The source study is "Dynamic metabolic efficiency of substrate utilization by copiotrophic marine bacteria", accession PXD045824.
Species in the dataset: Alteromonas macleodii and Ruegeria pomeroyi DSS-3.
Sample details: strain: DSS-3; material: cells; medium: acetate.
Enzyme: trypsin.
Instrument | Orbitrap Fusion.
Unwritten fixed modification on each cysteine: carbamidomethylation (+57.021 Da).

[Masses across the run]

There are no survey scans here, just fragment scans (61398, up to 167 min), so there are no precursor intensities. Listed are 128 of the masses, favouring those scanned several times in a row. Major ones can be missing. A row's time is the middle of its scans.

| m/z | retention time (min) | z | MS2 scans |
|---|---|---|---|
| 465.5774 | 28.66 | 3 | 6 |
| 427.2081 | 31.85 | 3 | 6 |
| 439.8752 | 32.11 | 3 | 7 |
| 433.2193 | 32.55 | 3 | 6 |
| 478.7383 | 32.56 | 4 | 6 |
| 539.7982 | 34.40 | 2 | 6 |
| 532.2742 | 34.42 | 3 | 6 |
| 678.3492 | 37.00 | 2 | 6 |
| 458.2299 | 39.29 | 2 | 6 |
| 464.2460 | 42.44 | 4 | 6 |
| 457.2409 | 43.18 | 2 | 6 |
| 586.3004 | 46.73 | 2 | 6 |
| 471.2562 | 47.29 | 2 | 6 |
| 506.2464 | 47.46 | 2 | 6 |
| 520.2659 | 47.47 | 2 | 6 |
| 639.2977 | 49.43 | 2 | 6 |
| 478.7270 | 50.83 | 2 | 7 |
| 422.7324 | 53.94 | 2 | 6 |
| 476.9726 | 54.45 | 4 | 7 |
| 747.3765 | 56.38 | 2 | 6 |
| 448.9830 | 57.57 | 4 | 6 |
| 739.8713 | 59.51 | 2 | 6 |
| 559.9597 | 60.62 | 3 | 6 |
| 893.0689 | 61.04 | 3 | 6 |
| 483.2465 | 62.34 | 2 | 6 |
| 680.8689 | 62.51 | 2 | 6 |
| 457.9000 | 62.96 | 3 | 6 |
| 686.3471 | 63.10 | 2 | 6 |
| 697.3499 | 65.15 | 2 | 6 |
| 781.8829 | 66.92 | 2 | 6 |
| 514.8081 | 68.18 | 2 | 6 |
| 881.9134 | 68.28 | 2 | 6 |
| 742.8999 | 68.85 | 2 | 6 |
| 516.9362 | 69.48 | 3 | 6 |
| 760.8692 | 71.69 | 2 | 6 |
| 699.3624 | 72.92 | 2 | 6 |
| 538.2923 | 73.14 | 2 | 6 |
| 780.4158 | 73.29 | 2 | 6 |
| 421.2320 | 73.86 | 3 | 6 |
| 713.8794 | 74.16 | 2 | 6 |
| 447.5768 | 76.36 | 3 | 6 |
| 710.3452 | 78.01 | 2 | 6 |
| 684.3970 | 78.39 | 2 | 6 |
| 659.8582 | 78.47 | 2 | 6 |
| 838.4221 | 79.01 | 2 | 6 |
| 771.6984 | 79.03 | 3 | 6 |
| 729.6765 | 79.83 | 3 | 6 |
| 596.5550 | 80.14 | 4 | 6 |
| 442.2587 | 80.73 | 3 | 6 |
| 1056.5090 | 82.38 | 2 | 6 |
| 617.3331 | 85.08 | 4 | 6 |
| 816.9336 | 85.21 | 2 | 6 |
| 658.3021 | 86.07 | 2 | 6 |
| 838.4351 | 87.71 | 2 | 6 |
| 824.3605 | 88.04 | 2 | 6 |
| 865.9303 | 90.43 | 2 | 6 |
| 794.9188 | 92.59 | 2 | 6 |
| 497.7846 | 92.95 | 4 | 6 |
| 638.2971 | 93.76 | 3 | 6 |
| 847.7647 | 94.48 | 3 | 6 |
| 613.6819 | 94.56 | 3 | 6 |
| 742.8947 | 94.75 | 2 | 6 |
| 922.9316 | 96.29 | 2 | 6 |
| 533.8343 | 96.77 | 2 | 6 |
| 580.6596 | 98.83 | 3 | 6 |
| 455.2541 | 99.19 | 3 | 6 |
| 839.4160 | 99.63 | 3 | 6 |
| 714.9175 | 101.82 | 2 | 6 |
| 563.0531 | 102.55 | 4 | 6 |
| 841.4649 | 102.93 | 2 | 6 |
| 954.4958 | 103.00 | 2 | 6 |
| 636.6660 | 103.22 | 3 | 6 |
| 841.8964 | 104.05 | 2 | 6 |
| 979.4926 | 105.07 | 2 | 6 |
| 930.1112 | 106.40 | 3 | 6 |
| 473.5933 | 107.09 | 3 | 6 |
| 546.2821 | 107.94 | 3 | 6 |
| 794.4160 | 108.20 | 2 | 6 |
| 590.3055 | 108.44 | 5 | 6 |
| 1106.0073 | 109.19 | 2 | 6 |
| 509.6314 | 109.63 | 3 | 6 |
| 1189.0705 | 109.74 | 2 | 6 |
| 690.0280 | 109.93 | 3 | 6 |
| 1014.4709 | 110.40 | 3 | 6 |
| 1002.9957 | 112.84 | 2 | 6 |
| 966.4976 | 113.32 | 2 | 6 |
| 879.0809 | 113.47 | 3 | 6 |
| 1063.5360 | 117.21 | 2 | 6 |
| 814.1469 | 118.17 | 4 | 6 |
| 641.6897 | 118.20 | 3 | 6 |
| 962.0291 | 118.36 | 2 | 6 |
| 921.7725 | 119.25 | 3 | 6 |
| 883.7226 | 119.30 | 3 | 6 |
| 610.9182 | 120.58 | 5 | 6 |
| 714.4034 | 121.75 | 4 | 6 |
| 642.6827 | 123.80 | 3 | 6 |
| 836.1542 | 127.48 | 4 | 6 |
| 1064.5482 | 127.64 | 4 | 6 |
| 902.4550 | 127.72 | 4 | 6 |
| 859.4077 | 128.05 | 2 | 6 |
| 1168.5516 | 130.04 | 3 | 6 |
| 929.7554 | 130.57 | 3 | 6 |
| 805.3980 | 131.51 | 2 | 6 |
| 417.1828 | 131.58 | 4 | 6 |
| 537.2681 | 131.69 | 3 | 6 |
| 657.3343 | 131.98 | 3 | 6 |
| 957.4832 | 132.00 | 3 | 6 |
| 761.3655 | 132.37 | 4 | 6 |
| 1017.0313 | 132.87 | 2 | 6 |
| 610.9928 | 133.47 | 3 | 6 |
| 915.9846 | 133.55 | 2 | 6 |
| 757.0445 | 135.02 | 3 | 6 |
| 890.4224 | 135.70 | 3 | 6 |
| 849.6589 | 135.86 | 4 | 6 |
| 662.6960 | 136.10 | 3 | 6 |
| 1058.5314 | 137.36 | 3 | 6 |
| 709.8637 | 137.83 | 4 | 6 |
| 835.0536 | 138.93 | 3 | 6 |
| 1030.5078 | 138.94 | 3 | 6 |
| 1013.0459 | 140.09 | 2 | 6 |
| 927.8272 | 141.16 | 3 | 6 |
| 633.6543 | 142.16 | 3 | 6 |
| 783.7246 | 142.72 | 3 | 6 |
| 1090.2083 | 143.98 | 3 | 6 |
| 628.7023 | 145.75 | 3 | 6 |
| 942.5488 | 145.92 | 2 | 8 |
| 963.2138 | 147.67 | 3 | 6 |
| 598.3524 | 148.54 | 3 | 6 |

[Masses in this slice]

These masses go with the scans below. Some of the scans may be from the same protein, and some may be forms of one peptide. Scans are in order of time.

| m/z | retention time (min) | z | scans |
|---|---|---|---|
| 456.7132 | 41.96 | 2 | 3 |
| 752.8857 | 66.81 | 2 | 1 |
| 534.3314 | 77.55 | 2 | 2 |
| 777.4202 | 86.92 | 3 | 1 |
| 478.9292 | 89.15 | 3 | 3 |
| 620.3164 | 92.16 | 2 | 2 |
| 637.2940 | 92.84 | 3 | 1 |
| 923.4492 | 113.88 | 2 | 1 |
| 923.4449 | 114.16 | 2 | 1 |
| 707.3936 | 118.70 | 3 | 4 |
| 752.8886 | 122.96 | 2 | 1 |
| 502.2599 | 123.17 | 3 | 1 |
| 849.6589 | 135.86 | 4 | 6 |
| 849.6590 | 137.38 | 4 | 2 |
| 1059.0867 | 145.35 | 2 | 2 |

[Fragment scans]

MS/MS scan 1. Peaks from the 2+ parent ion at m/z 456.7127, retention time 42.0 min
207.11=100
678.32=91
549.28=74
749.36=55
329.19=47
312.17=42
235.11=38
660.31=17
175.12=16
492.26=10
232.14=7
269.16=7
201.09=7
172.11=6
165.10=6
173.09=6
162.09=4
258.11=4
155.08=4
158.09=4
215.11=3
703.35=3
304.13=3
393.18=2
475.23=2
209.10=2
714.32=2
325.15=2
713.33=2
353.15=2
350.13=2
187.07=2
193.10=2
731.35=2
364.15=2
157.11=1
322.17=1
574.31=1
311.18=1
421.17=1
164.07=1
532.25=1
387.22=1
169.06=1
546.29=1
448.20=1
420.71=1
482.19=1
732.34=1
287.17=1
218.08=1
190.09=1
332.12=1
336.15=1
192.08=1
Peak assignments: 155.08: int(PG); 157.11: y1-H2O; 158.09: y1-NH3; 169.06: int(EG-H2O); 173.09: int(AE-CO); 175.12: y1; 187.07: int(EG); 201.09: int(AE); 207.11: a2; 215.11: y2-NH3; 232.14: y2; 235.11: b2; 258.11: int(AEG); 311.18: y3-H2O; 312.17: y3-NH3; 329.19: y3; 332.12: int(EGY-H2O); 336.15: a3; 350.13: int(EGY); 364.15: b3; 393.18: a4; 421.17: b4; 448.20: precursor-NH3 2+; 475.23: y4-NH3; 492.26: y4; 532.25: y5-NH3; 549.28: y5; 660.31: y6-H2O; 678.32: y6; 731.35: y7-H2O; 732.34: y7-NH3; 749.36: y7
Suggested sequence: YAEGYPGR 99%

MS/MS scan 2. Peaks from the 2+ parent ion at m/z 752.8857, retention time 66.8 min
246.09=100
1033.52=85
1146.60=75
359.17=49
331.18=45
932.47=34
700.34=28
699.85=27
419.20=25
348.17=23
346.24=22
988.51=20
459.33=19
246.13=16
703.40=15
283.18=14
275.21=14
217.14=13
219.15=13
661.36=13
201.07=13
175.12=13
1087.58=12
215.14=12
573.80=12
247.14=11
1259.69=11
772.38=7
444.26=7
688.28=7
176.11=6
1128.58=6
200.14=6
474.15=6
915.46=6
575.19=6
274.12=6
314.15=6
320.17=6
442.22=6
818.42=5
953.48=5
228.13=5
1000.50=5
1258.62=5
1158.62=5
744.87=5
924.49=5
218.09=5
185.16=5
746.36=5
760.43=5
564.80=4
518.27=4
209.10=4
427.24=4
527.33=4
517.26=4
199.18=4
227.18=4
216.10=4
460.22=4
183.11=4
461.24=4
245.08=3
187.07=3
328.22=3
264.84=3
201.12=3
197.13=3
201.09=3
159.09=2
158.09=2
Peak assignments: 197.13: int(LT-H2O); 199.18: int(IL-CO); 200.14: int(AK); 215.14: int(LT); 216.10: int(TN); 218.09: a3; 227.18: int(IL); 245.08: int(DE); 246.09: b3; 275.21: y2; 328.22: int(ILT); 331.18: a4; 346.24: y3; 359.17: b4; 459.33: y4; 474.15: int(NDED); 517.26: y9 2+; 564.80: y10-H2O 2+; 573.80: y10 2+; 703.40: y6; 818.42: y7; 932.47: y8; 1033.52: y9; 1128.58: y10-H2O; 1146.60: y10; 1259.69: y11
Suggested sequence: GGMILTNDEDIAKK 99%

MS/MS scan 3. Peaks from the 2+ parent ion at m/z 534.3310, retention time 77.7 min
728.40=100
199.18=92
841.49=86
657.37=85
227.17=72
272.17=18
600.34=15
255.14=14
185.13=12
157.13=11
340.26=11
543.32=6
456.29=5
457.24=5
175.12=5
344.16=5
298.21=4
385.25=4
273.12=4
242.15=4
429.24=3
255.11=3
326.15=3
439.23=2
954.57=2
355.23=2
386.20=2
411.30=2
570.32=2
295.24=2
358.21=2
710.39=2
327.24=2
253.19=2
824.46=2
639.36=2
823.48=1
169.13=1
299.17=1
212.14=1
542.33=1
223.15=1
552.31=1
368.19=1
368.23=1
Peak assignments: 157.13: int(IA-CO); 175.12: y1; 185.13: int(IA); 199.18: a2; 227.17: b2; 242.15: int(IAG); 255.14: y2-NH3; 272.17: y2; 273.12: int(AGGS); 298.21: int(IIA); 299.17: int(IAGG); 340.26: b3; 355.23: int(IIAG); 368.23: y3-NH3; 385.25: y3; 411.30: b4; 456.29: y4; 543.32: y5; 600.34: y6; 639.36: y7-H2O; 657.37: y7; 710.39: y8-H2O; 728.40: y8; 823.48: y9-H2O; 824.46: y9-NH3; 841.49: y9; 954.57: y10
Suggested sequence: LIIAGGSAIPR 99%

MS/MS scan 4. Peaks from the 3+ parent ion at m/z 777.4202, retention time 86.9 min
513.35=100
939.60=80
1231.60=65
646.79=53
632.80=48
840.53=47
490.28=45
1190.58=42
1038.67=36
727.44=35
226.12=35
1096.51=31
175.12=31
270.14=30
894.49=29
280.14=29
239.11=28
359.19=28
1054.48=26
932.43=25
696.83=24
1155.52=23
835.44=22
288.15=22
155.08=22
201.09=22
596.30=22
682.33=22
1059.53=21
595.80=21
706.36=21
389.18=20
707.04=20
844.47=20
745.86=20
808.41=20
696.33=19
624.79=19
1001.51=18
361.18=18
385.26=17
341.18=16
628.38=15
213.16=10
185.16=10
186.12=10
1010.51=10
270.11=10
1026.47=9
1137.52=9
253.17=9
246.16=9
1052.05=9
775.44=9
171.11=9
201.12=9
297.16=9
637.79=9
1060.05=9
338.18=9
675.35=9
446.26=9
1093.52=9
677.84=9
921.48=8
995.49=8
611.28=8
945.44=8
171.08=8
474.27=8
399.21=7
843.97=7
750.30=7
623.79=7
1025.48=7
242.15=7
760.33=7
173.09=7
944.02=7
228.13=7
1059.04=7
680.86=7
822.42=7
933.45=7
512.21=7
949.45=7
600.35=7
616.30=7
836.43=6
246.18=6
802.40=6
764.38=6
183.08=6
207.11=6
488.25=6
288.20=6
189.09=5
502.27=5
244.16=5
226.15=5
Peak assignments: 226.15: y2-H2O; 228.13: b3; 244.16: y2; 338.18: int(VTH); 513.35: y4; 628.38: y5; 637.79: b13-H2O 2+; 646.79: b13 2+; 696.33: b14 2+; 696.83: b14 2+ iso1; 727.44: y6; 745.86: b15 2+; 775.44: y14 2+; 802.40: b16 2+; 840.53: y7; 843.97: y15 2+; 894.49: y16 2+; 939.60: y8; 944.02: y17 2+; 1038.67: y9; 1052.05: y19 2+; 1054.48: b11; 1137.52: b12-H2O; 1155.52: b12
Suggested sequence: GGLDTVTHGTDTHVVLVDLRPK 99%

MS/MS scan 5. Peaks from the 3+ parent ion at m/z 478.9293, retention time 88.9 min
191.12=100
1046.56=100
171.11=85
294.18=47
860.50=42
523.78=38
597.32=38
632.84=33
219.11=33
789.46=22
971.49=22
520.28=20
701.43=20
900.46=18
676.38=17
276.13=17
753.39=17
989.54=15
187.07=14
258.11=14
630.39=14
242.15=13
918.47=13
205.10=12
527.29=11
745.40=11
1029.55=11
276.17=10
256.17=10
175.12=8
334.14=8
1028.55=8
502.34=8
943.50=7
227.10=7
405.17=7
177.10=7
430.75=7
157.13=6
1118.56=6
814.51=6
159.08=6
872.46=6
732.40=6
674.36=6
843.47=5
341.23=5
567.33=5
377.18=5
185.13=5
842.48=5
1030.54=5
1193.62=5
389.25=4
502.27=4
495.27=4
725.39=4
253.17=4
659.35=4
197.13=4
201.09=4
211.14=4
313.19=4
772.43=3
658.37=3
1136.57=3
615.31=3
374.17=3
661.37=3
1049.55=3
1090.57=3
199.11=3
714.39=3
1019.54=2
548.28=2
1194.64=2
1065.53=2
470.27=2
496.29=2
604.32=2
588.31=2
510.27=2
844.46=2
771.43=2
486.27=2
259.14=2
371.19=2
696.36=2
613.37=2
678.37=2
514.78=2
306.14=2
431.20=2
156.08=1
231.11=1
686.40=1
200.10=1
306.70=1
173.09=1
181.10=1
Peak assignments: 157.13: int(AL-CO); 159.08: int(GE-CO); 171.11: b2; 173.09: int(EA-CO); 177.10: int(FG-CO); 185.13: int(AL); 187.07: int(GE); 191.12: int(AF-CO); 199.11: int(PE-CO); 201.09: int(EA); 205.10: int(FG); 219.11: int(AF); 227.10: int(PE); 242.15: b3; 258.11: int(GEA); 276.13: int(AFG); 276.17: y2-H2O; 294.18: y2; 334.14: int(FGE); 341.23: int(ALR); 371.19: int(GEAL); 374.17: int(PEF); 405.17: int(AFGE); 430.75: y7 2+; 470.27: int(EALR); 486.27: y8-H2O 2+; 495.27: y8 2+; 496.29: int(LRPE); 502.27: y4-H2O; 514.78: y9-H2O 2+; 520.28: y4; 523.78: y9 2+; 588.31: y10-H2O 2+; 597.32: y10 2+; 632.84: y11 2+; 658.37: y5-H2O; 659.35: y5-NH3; 676.38: y5; 772.43: y6-NH3; 789.46: y6; 843.47: y7-NH3; 860.50: y7; 989.54: y8; 1028.55: y9-H2O; 1046.56: y9
Suggested sequence: AVAFGEALRPEFK 99%

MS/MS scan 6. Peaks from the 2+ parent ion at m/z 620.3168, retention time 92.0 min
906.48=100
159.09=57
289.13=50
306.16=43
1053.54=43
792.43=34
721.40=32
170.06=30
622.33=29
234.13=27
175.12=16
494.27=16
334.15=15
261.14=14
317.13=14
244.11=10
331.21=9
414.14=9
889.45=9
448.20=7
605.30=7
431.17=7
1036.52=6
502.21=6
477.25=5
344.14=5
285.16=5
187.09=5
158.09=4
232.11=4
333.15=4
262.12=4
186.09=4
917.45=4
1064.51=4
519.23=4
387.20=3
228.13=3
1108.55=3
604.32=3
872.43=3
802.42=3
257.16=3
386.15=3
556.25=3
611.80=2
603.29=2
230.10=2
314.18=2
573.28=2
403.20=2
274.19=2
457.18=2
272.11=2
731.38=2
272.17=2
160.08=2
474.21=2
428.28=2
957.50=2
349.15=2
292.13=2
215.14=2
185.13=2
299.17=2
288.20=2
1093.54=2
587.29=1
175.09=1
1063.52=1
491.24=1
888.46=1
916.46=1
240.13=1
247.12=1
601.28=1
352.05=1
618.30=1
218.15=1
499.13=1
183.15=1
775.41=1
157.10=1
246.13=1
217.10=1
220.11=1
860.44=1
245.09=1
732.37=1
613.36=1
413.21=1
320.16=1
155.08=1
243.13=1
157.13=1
Peak assignments: 157.10: int(GV); 158.09: y1-NH3; 159.09: Imm-W; 175.12: y1; 186.09: int(NA); 228.13: int(VQ); 257.16: y2-NH3; 262.12: int(FN); 274.19: y2; 285.16: int(NAV); 292.13: int(QY); 299.17: int(AVQ); 306.16: a2; 314.18: y3-NH3; 320.16: int(YGV); 331.21: y3; 333.15: int(FNA); 334.15: b2; 349.15: int(QYG); 413.21: int(NAVQ); 431.17: b3-NH3; 448.20: b3; 477.25: y4-NH3; 491.24: a4; 494.27: y4; 502.21: b4-NH3; 519.23: b4; 601.28: b5-NH3; 605.30: y5-NH3; 611.80: precursor-NH3 2+; 618.30: b5; 622.33: y5; 721.40: y6; 775.41: y7-NH3; 792.43: y7; 889.45: y8-NH3; 906.48: y8; 1036.52: y9-NH3; 1053.54: y9
Suggested sequence: WFNAVQYGVR 99%

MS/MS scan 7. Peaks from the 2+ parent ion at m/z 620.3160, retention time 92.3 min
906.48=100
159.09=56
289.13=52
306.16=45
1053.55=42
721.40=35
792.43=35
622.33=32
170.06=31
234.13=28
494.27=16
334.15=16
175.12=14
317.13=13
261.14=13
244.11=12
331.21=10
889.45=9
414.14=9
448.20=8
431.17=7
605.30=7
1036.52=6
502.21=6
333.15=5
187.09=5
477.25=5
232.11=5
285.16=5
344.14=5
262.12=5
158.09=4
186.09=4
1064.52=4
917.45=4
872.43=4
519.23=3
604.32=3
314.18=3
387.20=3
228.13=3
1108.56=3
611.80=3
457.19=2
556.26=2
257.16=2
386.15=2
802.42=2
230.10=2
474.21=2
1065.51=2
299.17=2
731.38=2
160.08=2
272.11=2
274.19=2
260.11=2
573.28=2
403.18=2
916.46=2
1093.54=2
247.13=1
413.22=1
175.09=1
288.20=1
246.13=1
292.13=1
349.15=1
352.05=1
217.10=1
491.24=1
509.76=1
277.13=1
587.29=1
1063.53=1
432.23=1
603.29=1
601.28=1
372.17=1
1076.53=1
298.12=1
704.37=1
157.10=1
Same precursor as scan 6 and at about the same time. Recurring here: that scan's y2, y3, y4, y5, y6, y7, y8 and y9.
Peak assignments: 157.10: int(GV); 158.09: y1-NH3; 159.09: Imm-W; 175.12: y1; 186.09: int(NA); 228.13: int(VQ); 257.16: y2-NH3; 262.12: int(FN); 274.19: y2; 285.16: int(NAV); 292.13: int(QY); 299.17: int(AVQ); 306.16: a2; 314.18: y3-NH3; 331.21: y3; 333.15: int(FNA); 334.15: b2; 349.15: int(QYG); 431.17: b3-NH3; 432.23: int(FNAV); 448.20: b3; 477.25: y4-NH3; 491.24: a4; 494.27: y4; 502.21: b4-NH3; 519.23: b4; 601.28: b5-NH3; 605.30: y5-NH3; 611.80: precursor-NH3 2+; 622.33: y5; 704.37: y6-NH3; 721.40: y6; 792.43: y7; 889.45: y8-NH3; 906.48: y8; 1036.52: y9-NH3; 1053.55: y9; 1065.51: b9
Suggested sequence: WFNAVQYGVR 99%

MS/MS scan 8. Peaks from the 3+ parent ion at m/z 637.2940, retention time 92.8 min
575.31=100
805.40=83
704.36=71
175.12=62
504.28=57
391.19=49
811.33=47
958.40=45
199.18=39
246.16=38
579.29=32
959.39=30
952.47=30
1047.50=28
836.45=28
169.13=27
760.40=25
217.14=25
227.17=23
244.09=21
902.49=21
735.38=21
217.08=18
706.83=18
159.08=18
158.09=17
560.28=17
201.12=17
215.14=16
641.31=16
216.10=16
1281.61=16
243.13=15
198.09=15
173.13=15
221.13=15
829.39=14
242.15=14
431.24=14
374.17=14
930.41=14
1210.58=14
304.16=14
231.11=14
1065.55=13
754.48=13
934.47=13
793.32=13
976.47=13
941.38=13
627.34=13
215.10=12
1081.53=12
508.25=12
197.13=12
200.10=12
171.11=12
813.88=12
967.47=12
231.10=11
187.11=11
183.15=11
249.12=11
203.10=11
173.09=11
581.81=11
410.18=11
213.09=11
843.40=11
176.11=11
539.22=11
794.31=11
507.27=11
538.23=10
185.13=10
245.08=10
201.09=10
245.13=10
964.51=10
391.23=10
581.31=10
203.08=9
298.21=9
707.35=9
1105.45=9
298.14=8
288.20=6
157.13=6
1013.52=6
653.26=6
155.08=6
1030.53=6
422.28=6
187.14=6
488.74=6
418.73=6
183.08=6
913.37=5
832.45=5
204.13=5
Peak assignments: 158.09: a2; 175.12: y1; 304.16: y2; 374.17: y3-NH3; 391.19: y3; 410.18: b4; 504.28: y4; 538.23: b5; 575.31: y5; 653.26: b6; 704.36: y6; 793.32: b8-H2O; 794.31: b8-NH3; 805.40: y7; 811.33: b8; 930.41: a9; 941.38: b9-NH3; 952.47: y8; 958.40: b9; 1081.53: y9-H2O
Suggested sequence: NASHQDTGFFTEALSER 99%

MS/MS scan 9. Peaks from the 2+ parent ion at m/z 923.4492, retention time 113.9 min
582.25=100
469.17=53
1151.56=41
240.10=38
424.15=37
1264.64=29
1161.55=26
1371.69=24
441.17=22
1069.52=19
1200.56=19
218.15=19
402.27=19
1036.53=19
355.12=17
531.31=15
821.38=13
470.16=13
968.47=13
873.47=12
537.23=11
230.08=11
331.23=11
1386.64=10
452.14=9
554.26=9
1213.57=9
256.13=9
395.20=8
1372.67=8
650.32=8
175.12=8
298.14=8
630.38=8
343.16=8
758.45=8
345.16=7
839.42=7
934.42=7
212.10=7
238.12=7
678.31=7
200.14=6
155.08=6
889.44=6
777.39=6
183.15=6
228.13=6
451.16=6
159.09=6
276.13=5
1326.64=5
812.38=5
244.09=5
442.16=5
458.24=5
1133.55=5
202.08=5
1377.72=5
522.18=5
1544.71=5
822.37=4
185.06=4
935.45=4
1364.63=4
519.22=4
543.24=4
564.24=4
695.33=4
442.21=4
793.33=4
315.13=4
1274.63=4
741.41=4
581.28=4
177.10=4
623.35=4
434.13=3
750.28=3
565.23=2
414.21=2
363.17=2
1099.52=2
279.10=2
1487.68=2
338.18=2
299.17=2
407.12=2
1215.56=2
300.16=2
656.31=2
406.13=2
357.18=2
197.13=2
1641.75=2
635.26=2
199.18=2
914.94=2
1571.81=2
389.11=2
Peak assignments: 200.14: y2-H2O; 202.08: int(DN-CO); 212.10: a2; 218.15: y2; 228.13: int(NL); 230.08: int(DN); 240.10: b2; 244.09: int(QD); 279.10: int(DY); 300.16: int(VEA); 331.23: y3; 343.16: int(DNL); 355.12: b3; 357.18: int(QVE); 402.27: y4; 441.17: a4; 451.16: b4-H2O; 452.14: b4-NH3; 469.17: b4; 522.18: int(DYDQ); 531.31: y5; 554.26: a5; 564.24: b5-H2O; 565.23: b5-NH3; 582.25: b5; 630.38: y6; 678.31: b6-NH3; 695.33: b6; 741.41: y7-NH3; 758.45: y7; 793.33: b7-NH3; 873.47: y8; 1036.53: y9; 1133.55: y10-H2O; 1151.56: y10; 1264.64: y11; 1377.72: y12
Suggested sequence: (pyro)-QQDNLLDYDQVEALAK 99%
Probable co-eluting peptide: GFPGTWMTESESVVYR [z=2] - 175.12: y1; 338.18: y2; 623.35: y5; 839.42: y7; 968.47: y8; 1069.52: y9; 1200.56: y10; 1386.64: y11; 1487.68: y12; 1544.71: y13; 1641.75: y14

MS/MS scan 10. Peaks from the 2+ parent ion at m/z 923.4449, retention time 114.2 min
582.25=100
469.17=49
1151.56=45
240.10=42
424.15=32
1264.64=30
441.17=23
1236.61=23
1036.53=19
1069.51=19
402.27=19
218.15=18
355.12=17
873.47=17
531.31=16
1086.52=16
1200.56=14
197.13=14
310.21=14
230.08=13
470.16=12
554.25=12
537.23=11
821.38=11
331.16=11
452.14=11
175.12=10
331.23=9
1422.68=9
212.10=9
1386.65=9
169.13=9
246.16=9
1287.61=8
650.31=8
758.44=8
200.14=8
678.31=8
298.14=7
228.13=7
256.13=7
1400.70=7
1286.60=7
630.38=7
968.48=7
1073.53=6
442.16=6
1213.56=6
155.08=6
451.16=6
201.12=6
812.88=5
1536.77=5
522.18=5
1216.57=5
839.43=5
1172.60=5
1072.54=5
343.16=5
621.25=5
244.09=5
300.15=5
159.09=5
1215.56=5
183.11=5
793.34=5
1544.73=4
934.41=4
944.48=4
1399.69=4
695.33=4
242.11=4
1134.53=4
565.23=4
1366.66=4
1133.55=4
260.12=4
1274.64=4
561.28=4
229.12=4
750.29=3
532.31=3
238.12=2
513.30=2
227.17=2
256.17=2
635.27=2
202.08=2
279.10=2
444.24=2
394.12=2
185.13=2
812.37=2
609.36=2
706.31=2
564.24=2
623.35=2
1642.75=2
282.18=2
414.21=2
Same precursor as scan 9 and at about the same time. Recurring here: scan 9's y4, y5, y6, y7, y8, y9, y10 and y11.
Peak assignments: 185.13: int(AL); 200.14: y2-H2O; 201.12: y2-NH3; 202.08: int(DN-CO); 212.10: a2; 218.15: y2; 227.17: int(LL); 228.13: int(NL); 229.12: int(LD); 230.08: int(DN); 240.10: b2; 244.09: int(QD); 256.17: int(ALA); 279.10: int(DY); 300.15: int(VEA); 331.23: y3; 343.16: int(DNL); 355.12: b3; 394.12: int(DYD); 402.27: y4; 441.17: a4; 451.16: b4-H2O; 452.14: b4-NH3; 469.17: b4; 513.30: y5-H2O; 522.18: int(DYDQ); 531.31: y5; 554.25: a5; 564.24: b5-H2O; 565.23: b5-NH3; 582.25: b5; 630.38: y6; 678.31: b6-NH3; 695.33: b6; 758.44: y7; 793.34: b7-NH3; 873.47: y8; 1036.53: y9; 1133.55: y10-H2O; 1134.53: y10-NH3; 1151.56: y10; 1264.64: y11
Suggested sequence: (pyro)-QQDNLLDYDQVEALAK 99%

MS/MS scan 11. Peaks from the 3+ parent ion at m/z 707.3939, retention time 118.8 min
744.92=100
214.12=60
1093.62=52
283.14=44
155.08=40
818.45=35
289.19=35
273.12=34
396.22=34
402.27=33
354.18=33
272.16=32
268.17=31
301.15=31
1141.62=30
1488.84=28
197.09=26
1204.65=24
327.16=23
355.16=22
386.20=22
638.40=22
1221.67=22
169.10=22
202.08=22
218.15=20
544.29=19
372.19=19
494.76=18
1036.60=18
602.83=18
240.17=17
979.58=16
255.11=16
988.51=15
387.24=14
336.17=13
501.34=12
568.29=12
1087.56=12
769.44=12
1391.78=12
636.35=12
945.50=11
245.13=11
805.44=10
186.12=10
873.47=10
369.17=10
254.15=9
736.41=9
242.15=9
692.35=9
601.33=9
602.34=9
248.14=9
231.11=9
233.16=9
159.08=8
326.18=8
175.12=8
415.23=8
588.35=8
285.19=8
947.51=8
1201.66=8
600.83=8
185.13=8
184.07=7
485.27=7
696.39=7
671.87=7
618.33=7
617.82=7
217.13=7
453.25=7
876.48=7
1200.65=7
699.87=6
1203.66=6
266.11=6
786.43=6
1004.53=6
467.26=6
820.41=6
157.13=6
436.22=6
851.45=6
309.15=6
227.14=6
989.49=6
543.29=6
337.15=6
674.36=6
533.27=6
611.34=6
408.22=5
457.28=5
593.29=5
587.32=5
Peak assignments: 155.08: int(PG); 157.13: int(AI-CO); 159.08: int(SA); 184.07: int(NS-H2O); 185.13: int(AI); 186.12: a2; 197.09: b2-NH3; 202.08: int(NS); 214.12: b2; 217.13: int(FP-CO); 218.15: y2; 242.15: int(IQ); 245.13: int(FP); 255.11: int(NSA-H2O); 268.17: int(PGI); 272.16: y3-NH3; 273.12: int(NSA); 283.14: b3-H2O; 289.19: y3; 301.15: b3; 354.18: b4-H2O; 355.16: b4-NH3; 372.19: b4; 386.20: int(NSAI); 396.22: int(PGIQ); 402.27: y4; 415.23: int(IFPG); 453.25: int(PGIQG); 457.28: a5; 467.26: b5-H2O; 485.27: b5; 501.34: y5; 602.83: y12-NH3 2+; 611.34: y12 2+; 638.40: y6; 696.39: y14 2+; 736.41: y15-NH3 2+; 744.92: y15 2+; 769.44: y7; 818.45: y16 2+; 979.58: y9; 1036.60: y10; 1093.62: y11; 1204.65: y12-NH3; 1221.67: y12; 1391.78: y14; 1488.84: y15
Suggested sequence: VNSAIFPGIQGGPLMHVIAAK 99%

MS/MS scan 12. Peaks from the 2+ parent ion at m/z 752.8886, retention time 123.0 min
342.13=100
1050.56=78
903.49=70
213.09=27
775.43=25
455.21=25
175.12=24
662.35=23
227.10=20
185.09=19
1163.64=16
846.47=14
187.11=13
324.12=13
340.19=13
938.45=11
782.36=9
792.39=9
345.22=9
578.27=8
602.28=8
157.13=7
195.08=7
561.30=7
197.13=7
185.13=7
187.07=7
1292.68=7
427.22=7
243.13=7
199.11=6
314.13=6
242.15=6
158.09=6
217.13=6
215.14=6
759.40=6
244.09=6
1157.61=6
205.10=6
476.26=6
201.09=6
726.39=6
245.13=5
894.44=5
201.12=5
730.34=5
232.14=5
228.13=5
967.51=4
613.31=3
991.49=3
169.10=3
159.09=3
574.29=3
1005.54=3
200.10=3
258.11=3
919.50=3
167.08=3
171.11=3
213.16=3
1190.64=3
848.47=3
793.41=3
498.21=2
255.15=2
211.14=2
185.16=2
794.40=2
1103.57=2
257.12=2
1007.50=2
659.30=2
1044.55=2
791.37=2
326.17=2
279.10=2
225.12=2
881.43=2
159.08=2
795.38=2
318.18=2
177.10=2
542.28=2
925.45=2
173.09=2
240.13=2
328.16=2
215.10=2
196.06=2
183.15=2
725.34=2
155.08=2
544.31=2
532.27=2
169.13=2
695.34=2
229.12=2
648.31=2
Peak assignments: 157.13: int(AI-CO); 158.09: y1-NH3; 171.11: int(LG); 175.12: y1; 177.10: int(FG-CO); 185.09: a2; 185.13: int(AI); 195.08: b2-H2O; 197.13: int(IT-H2O); 199.11: int(PE-CO); 205.10: int(FG); 213.09: b2; 215.14: int(IT); 225.12: int(EL-H2O); 227.10: int(PE); 232.14: y2; 242.15: int(GAI); 243.13: int(EL); 314.13: a3; 318.18: int(LFG); 324.12: b3-H2O; 340.19: int(PEL); 342.13: b3; 345.22: y3; 427.22: a4; 455.21: b4; 561.30: y5; 574.29: a5; 602.28: b5; 659.30: b6; 662.35: y6; 730.34: b7; 775.43: y7; 846.47: y8; 903.49: y9; 1050.56: y10; 1163.64: y11; 1292.68: y12
Suggested sequence: DPELFGAITSELGR 99%

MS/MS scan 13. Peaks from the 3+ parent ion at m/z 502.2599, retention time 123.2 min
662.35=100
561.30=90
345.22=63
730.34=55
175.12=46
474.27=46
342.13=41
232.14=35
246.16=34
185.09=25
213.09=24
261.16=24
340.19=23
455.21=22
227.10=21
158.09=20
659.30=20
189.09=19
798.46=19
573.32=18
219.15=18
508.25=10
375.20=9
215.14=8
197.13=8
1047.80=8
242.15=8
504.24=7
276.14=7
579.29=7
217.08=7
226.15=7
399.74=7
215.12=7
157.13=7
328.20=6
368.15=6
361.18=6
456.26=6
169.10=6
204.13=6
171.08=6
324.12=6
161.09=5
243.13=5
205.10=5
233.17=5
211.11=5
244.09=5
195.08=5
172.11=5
The same neutral mass as scan 12, in a different charge state and at about the same time. Recurring here: scan 12's b4, b6, b7, y1, y2, y3, y5 and y6.
Peak assignments: 158.09: y1-NH3; 161.09: int(TS-CO); 171.08: int(TS-H2O); 175.12: y1; 185.09: a2; 189.09: int(TS); 195.08: b2-H2O; 197.13: int(IT-H2O); 205.10: int(FG); 213.09: b2; 215.12: y2-NH3; 215.14: int(IT); 217.08: int(SE); 227.10: int(PE); 232.14: y2; 242.15: int(GAI); 243.13: int(EL); 276.14: int(FGA); 324.12: b3-H2O; 328.20: y3-NH3; 340.19: int(PEL); 342.13: b3; 345.22: y3; 455.21: b4; 456.26: y4-H2O; 474.27: y4; 561.30: y5; 573.32: y11-H2O 2+; 659.30: b6; 662.35: y6; 730.34: b7
Suggested sequence: DPELFGAITSELGR 99%

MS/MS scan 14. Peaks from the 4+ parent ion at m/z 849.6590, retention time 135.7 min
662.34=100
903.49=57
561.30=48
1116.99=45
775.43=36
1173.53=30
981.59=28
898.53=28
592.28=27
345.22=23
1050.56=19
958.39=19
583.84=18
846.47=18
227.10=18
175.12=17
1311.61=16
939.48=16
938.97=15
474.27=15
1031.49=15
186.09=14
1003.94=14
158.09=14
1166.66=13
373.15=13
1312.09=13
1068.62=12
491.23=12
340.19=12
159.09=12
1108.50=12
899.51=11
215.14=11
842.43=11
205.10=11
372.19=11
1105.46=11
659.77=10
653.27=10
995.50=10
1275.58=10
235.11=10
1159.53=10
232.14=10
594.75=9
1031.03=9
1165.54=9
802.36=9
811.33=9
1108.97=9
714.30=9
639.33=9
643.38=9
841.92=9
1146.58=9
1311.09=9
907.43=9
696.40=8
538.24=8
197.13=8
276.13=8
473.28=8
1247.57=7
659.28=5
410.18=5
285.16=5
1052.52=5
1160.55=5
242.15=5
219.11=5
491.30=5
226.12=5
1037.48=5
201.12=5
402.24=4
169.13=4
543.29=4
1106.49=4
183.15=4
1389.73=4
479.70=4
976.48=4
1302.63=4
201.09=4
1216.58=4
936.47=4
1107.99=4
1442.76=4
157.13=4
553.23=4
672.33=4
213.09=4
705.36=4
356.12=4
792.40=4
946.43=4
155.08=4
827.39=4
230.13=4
Against scan 8, the neutral mass is about 1485.75 Da heavier. The peaks in common include that scan's b4, b5, b6, b8, b9 and y1.
Peak assignments: 158.09: a2; 175.12: y1; 186.09: b2; 197.13: int(IT-H2O); 201.09: int(EA); 201.12: int(LS); 205.10: int(GF); 213.09: int(DP); 215.14: int(IT); 227.10: int(PE); 232.14: y2; 242.15: int(GAI); 276.13: int(FGA); 340.19: int(PEL); 345.22: y3; 410.18: b4; 474.27: y4; 479.70: b9 2+; 538.24: b5; 543.29: y5-H2O; 553.23: b10 2+; 561.30: y5; 594.75: b11-H2O 2+; 653.27: b6; 659.28: b12-H2O 2+; 659.77: b12-NH3 2+; 662.34: y6; 775.43: y7; 811.33: b8; 846.47: y8; 903.49: y9; 938.97: y17 2+; 946.43: b17 2+; 958.39: b9; 1003.94: b18 2+; 1031.03: y19 2+; 1050.56: y10; 1105.46: b10; 1107.99: b20-H2O 2+; 1116.99: b20 2+; 1173.53: b21 2+; 1275.58: b23 2+; 1311.09: b24 2+; 1389.73: y13
Suggested sequence: NASHQDTGFFTEALSERDPELFGAITSELGR 99%

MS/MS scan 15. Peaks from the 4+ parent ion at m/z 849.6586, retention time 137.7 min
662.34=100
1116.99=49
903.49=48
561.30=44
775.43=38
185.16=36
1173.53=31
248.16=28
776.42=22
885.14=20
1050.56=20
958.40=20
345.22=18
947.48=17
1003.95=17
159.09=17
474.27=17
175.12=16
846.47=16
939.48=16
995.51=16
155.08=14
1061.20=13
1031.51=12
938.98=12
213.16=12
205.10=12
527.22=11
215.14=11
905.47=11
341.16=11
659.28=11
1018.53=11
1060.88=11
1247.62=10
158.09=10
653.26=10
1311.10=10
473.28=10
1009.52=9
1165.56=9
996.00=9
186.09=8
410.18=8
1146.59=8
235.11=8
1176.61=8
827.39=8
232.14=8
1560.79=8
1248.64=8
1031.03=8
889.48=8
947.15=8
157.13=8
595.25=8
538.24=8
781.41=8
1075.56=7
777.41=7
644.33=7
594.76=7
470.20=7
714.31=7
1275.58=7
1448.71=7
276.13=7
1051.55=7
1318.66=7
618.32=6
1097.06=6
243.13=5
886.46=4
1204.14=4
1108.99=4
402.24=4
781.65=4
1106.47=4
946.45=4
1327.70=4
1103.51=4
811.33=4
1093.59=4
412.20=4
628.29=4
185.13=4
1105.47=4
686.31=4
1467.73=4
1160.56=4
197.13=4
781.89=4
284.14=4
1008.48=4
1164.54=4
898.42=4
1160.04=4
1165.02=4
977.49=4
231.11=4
The same precursor as scan 14, but 2 min later. Recurring here: scan 14's y5, y6, y7, y8, y9, y10, y17 2+ and y19 2+.
Peak assignments: 157.13: int(AL-CO); 158.09: a2; 175.12: y1; 185.13: int(AL); 186.09: b2; 197.13: int(IT-H2O); 205.10: int(GF); 215.14: int(IT); 232.14: y2; 243.13: int(EL); 276.13: int(FGA); 345.22: y3; 410.18: b4; 474.27: y4; 538.24: b5; 561.30: y5; 594.76: b11-H2O 2+; 595.25: b11-NH3 2+; 644.33: y6-H2O; 653.26: b6; 659.28: b12-H2O 2+; 662.34: y6; 775.43: y7; 811.33: b8; 846.47: y8; 886.46: y9-NH3; 903.49: y9; 938.98: y17 2+; 939.48: y17 2+ iso1; 958.40: b9; 995.51: y18 2+; 1003.95: b18 2+; 1031.03: y19 2+; 1050.56: y10; 1105.47: b10; 1106.47: b10 iso1; 1116.99: b20 2+; 1165.02: b21-NH3 2+; 1173.53: b21 2+; 1275.58: b23 2+; 1311.10: b24 2+
Suggested sequence: NASHQDTGFFTEALSERDPELFGAITSELGR 99%

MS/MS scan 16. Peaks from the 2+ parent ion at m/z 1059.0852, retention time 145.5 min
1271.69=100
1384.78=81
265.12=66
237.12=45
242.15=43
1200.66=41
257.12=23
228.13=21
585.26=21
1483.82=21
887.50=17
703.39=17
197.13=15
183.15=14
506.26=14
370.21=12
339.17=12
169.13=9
Peak assignments: 228.13: int(QV); 237.12: a2; 242.15: int(IQ); 257.12: int(QQ); 265.12: b2; 370.21: int(IQQ); 506.26: b4; 703.39: y6; 1200.66: y11; 1271.69: y12; 1384.78: y13
Suggested sequence: TYIQQVIANAQALSDQLIK 90%

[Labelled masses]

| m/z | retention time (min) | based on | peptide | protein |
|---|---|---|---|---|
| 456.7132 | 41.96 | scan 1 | YAEGYPGR | glyA1 |
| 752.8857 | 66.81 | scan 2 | GGMILTNDEDIAKK | glyA1 |
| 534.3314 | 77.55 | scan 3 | LIIAGGSAIPR | glyA1 |
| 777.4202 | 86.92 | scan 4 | GGLDTVTHGTDTHVVLVDLRPK | glyA1 |
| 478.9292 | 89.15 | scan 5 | AVAFGEALRPEFK | glyA1 |
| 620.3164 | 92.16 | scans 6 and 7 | WFNAVQYGVR | glyA1 |
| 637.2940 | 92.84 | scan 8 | NASHQDTGFFTEALSER | glyA1 |
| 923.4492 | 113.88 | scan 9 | (pyro)-QQDNLLDYDQVEALAK | glyA1 |
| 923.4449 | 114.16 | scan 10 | (pyro)-QQDNLLDYDQVEALAK | glyA1 |
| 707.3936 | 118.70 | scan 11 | VNSAIFPGIQGGPLMHVIAAK | glyA1 |
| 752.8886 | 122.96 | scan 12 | DPELFGAITSELGR | glyA1 |
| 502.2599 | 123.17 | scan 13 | DPELFGAITSELGR | glyA1 |
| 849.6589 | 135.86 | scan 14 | NASHQDTGFFTEALSERDPELFGAITSELGR | glyA1 |
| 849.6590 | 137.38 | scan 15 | NASHQDTGFFTEALSERDPELFGAITSELGR | glyA1 |
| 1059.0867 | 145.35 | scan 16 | TYIQQVIANAQALSDQLIK | glyA1 |

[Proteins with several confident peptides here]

- Scans 1, 2, 3, 4, 5, 6, 7, 8, 9, 10, 11, 12, 13, 14, 15 and 16: 12 peptides of Serine hydroxymethyltransferase (glyA1, Q5LPA8). These scans cover residues 2-32, 62-69, 146-171, 177-187 and 244-332 of its 431 residues.